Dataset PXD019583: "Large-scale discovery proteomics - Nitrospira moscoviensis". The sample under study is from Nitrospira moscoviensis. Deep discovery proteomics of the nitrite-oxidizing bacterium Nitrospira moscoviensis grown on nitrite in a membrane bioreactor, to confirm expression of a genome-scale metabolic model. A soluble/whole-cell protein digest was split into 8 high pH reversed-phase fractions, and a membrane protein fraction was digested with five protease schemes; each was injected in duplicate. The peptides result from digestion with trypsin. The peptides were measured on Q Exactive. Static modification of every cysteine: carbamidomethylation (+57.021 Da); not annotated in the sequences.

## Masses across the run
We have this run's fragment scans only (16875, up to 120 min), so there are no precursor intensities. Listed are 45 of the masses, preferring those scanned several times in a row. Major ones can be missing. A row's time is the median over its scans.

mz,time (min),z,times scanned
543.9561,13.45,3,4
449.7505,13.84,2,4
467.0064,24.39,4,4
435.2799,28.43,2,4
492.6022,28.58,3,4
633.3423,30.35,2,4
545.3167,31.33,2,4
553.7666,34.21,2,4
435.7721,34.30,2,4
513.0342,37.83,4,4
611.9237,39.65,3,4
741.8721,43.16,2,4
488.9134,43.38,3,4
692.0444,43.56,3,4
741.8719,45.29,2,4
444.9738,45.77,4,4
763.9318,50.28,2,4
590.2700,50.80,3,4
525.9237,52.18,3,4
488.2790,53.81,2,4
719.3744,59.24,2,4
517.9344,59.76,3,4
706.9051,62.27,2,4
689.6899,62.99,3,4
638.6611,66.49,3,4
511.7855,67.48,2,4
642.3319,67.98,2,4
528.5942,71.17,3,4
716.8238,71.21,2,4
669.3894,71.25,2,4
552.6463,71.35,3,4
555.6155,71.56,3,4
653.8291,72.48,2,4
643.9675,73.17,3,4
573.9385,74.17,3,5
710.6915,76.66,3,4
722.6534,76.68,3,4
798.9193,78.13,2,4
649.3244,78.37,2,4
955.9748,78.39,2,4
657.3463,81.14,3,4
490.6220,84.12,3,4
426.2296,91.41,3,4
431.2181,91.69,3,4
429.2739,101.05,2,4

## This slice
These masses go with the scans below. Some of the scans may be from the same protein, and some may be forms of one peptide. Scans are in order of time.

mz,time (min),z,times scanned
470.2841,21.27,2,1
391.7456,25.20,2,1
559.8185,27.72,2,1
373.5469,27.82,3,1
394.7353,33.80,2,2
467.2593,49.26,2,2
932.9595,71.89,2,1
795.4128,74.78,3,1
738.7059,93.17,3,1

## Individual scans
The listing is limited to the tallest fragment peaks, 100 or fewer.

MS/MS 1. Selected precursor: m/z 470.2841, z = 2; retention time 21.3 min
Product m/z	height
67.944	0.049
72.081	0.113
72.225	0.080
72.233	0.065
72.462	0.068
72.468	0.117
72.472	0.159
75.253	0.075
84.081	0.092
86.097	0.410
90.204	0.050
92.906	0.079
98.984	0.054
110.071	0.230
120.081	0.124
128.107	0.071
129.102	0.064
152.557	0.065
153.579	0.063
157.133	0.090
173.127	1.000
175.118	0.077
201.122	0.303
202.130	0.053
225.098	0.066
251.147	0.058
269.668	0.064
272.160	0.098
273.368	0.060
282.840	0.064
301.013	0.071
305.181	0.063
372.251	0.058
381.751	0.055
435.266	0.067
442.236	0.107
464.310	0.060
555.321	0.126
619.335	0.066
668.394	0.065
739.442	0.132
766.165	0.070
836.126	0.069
Call: SLALLHSAK, 99%
Protein: Lipoyl synthase (lipA, A0A0K2GC06)
Assigned peaks: 84.081 [immonium K-NH3] | 86.097 [immonium L/I] | 110.071 [immonium H] | 129.102 [y1-H2O+] | 173.127 [a2+] | 201.122 [b2+] | 225.098 [int(HS)] | 251.147 [int(LH)] | 272.160 [b3+] | 305.181 [y3+] | 435.266 [int(ALLH)] | 442.236 [y4+] | 555.321 [y5+] | 739.442 [y7+]

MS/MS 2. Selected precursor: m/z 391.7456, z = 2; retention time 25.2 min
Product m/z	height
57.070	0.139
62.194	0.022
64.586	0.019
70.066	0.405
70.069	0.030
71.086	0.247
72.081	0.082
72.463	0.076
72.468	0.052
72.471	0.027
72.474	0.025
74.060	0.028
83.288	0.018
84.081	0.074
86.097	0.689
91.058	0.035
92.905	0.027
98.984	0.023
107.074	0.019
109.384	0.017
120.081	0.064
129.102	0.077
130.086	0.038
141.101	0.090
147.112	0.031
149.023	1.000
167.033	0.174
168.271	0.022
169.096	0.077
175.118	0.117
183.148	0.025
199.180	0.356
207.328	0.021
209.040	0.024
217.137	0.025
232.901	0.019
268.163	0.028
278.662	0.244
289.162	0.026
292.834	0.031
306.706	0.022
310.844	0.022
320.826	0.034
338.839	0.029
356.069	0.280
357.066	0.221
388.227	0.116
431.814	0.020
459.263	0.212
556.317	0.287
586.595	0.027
Call: LIPAVNR, 98%
Protein: DUF2283 domain-containing protein (NITMOv2_2257, A0A0K2GCK0)
Assigned peaks: 70.066 [immonium P] | 72.081 [immonium V] | 86.097 [immonium L/I] | 141.101 [int(PA-CO)] | 169.096 [int(PA)] | 175.118 [y1+] | 199.180 [a2+] | 268.163 [int(PAV)] | 278.662 [y5++] | 289.162 [y2+] | 388.227 [y3+] | 459.263 [y4+] | 556.317 [y5+]

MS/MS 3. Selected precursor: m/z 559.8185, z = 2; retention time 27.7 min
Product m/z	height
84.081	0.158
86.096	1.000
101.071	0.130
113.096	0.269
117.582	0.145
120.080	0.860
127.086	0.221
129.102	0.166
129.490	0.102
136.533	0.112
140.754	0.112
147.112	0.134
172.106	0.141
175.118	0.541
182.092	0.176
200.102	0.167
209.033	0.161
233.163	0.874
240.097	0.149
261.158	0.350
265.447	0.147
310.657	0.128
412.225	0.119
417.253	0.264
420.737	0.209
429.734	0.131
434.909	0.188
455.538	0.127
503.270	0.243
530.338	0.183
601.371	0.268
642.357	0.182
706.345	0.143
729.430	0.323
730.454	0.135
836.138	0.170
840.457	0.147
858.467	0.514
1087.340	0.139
Call: LFEQAINKR, 99%
Protein: Uncharacterized protein (NITMOv2_4505, A0A0K2GJ28)
Assigned peaks: 84.081 [immonium K-NH3] | 86.096 [immonium L/I] | 101.071 [immonium Q] | 120.080 [immonium F] | 172.106 [int(QA-CO)] | 175.118 [y1+] | 200.102 [int(QA)] | 233.163 [a2+] | 261.158 [b2+] | 417.253 [y3+] | 420.737 [y7-H2O++] | 429.734 [y7++] | 503.270 [y8++] | 530.338 [y4+] | 601.371 [y5+] | 729.430 [y6+] | 840.457 [y7-H2O+] | 858.467 [y7+]

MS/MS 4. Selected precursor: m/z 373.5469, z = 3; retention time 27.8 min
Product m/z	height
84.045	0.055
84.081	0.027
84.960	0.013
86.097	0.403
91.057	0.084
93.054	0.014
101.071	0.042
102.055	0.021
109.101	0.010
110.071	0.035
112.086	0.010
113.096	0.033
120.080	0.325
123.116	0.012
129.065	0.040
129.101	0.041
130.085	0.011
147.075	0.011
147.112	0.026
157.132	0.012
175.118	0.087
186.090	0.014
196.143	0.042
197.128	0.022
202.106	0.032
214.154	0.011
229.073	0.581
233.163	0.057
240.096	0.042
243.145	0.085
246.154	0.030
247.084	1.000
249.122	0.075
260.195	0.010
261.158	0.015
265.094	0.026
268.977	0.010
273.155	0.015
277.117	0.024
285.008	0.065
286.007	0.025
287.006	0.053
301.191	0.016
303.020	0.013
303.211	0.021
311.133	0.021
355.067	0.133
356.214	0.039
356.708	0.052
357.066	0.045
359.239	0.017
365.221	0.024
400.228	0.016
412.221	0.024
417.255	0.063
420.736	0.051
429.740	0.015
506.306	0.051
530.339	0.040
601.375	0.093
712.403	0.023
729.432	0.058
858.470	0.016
The same neutral mass as scan 3, in a different charge state and at about the same time. Shared peaks include scan 3's b2+, y1+, y3+, y4+, y5+, y6+, y7+ and y7++.
Call: LFEQAINKR, 99%
Protein: Uncharacterized protein (NITMOv2_4505, A0A0K2GJ28)
Assigned peaks: 84.045 [immonium E-H2O] | 84.081 [immonium K-NH3] | 86.097 [immonium L/I] | 101.071 [immonium Q] | 102.055 [immonium E] | 112.086 [immonium R-NH3] | 120.080 [immonium F] | 175.118 [y1+] | 233.163 [a2+] | 243.145 [b2-H2O+] | 261.158 [b2+] | 301.191 [y5++] | 303.211 [y2+] | 356.708 [y6-NH3++] | 365.221 [y6++] | 400.228 [y3-NH3+] | 417.255 [y3+] | 420.736 [y7-H2O++] | 429.740 [y7++] | 530.339 [y4+] | 601.375 [y5+] | 712.403 [y6-NH3+] | 729.432 [y6+] | 858.470 [y7+]

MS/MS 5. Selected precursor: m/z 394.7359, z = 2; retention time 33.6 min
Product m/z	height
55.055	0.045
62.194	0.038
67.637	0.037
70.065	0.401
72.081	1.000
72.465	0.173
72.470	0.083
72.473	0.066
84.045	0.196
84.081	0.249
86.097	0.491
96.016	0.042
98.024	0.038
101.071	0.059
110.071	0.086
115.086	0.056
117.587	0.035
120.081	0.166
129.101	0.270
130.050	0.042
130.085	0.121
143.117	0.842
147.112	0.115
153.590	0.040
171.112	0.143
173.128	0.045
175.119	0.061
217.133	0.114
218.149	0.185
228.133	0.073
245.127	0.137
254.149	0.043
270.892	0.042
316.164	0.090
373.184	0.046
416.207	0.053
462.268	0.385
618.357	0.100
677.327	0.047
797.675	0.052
Call: AVGVPFAK, 99%
Protein: Phosphatidylserine decarboxylase proenzyme (psd, A0A0K2G8J0)
Assigned peaks: 70.065 [immonium P] | 72.081 [immonium V] | 84.081 [immonium K-NH3] | 120.081 [immonium F] | 129.101 [y1-H2O+] | 130.085 [y1-NH3+] | 143.117 [a2+] | 147.112 [y1+] | 171.112 [b2+] | 217.133 [int(PF-CO)] | 218.149 [y2+] | 228.133 [b3+] | 245.127 [int(PF)] | 254.149 [int(GVP)] | 316.164 [int(PFA)] | 462.268 [y4+] | 618.357 [y6+]

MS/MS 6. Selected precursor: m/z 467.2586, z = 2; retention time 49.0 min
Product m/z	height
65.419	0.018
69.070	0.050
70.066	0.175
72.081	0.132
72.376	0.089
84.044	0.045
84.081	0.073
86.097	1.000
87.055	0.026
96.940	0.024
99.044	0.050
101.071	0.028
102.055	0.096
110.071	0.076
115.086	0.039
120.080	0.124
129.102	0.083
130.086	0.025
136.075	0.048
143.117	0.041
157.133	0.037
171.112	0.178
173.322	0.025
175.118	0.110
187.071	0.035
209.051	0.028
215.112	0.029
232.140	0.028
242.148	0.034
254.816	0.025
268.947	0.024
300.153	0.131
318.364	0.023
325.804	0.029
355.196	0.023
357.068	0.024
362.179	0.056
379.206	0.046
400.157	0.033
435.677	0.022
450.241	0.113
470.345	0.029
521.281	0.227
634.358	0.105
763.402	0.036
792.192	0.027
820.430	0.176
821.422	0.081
Call: IGELAAFGR, 99%
Protein: Riboflavin biosynthesis protein (ribF, A0A0K2GC60)
Assigned peaks: 84.044 [immonium E-H2O] | 86.097 [immonium L/I] | 102.055 [immonium E] | 120.080 [immonium F] | 143.117 [a2+] | 171.112 [b2+] | 175.118 [y1+] | 187.071 [int(GE)] | 215.112 [y2-NH3+] | 232.140 [y2+] | 300.153 [b3+] | 362.179 [y3-NH3+] | 379.206 [y3+] | 450.241 [y4+] | 521.281 [y5+] | 634.358 [y6+] | 763.402 [y7+] | 820.430 [y8+]

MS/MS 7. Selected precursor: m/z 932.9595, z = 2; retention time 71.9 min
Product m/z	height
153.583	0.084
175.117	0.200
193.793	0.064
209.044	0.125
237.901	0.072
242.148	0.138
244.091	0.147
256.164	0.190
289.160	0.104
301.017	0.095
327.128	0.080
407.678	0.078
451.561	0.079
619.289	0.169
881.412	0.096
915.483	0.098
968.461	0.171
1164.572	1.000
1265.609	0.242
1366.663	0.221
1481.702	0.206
Call: AALQDTTPVSYVGSWNR, 99%
Protein: Ferrochelatase (hemH, A0A0K2GAC0)
Assigned peaks: 175.117 [y1+] | 242.148 [int(LQ)] | 244.091 [int(QD)] | 256.164 [b3+] | 289.160 [y2+] | 619.289 [y5+] | 881.412 [y7+] | 968.461 [y8+] | 1164.572 [y10+] | 1265.609 [y11+] | 1366.663 [y12+] | 1481.702 [y13+]

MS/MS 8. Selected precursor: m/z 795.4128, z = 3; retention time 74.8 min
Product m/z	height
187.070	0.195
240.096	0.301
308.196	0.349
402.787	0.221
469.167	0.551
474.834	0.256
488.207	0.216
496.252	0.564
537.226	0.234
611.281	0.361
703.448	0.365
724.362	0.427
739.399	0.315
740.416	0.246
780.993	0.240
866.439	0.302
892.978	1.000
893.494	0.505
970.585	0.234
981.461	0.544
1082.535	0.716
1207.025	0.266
Call: EGENGIPPLPGLKPPLPDDEATK, 60%
Protein: Uncharacterized protein (NITMOv2_4505, A0A0K2GJ28), if the peptide is right
Assigned peaks: 187.070 [b2+] | 308.196 [int(IPP)] | 469.167 [b5-H2O+] | 739.399 [y14++] | 892.978 [y17++] | 1082.535 [y10+]

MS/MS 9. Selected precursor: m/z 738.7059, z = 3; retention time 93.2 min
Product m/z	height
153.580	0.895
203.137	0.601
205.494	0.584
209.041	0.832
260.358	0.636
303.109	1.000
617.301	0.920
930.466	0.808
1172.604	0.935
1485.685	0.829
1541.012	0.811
Call: VSCAALPETLLEAELFGHEK, 60%
Protein: Sigma-54 dependent transcriptional regulator (NITMOv2_3630, A0A0K2GHD4), if the peptide is right
Assigned peaks: 617.301 [y5+] | 930.466 [y8+] | 1172.604 [y10+]

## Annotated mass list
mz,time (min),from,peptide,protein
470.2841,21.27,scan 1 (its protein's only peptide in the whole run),SLALLHSAK,lipA (rests on one peptide)
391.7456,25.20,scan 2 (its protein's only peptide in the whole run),LIPAVNR,DUF2283 domain-containing protein (A0A0K2GCK0) (rests on one peptide)
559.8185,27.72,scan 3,LFEQAINKR,Uncharacterized protein (A0A0K2GJ28)
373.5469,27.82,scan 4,LFEQAINKR,Uncharacterized protein (A0A0K2GJ28)
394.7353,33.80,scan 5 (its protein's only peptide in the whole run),AVGVPFAK,psd (rests on one peptide)
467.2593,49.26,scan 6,IGELAAFGR,ribF
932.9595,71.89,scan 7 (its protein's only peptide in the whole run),AALQDTTPVSYVGSWNR,hemH (rests on one peptide)
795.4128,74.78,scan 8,EGENGIPPLPGLKPPLPDDEATK (uncertain),"Uncharacterized protein (A0A0K2GJ28), if the peptide is right"
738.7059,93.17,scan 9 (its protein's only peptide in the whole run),VSCAALPETLLEAELFGHEK (uncertain),"Sigma-54 dependent transcriptional regulator (A0A0K2GHD4), if the peptide is right (rests on one peptide)"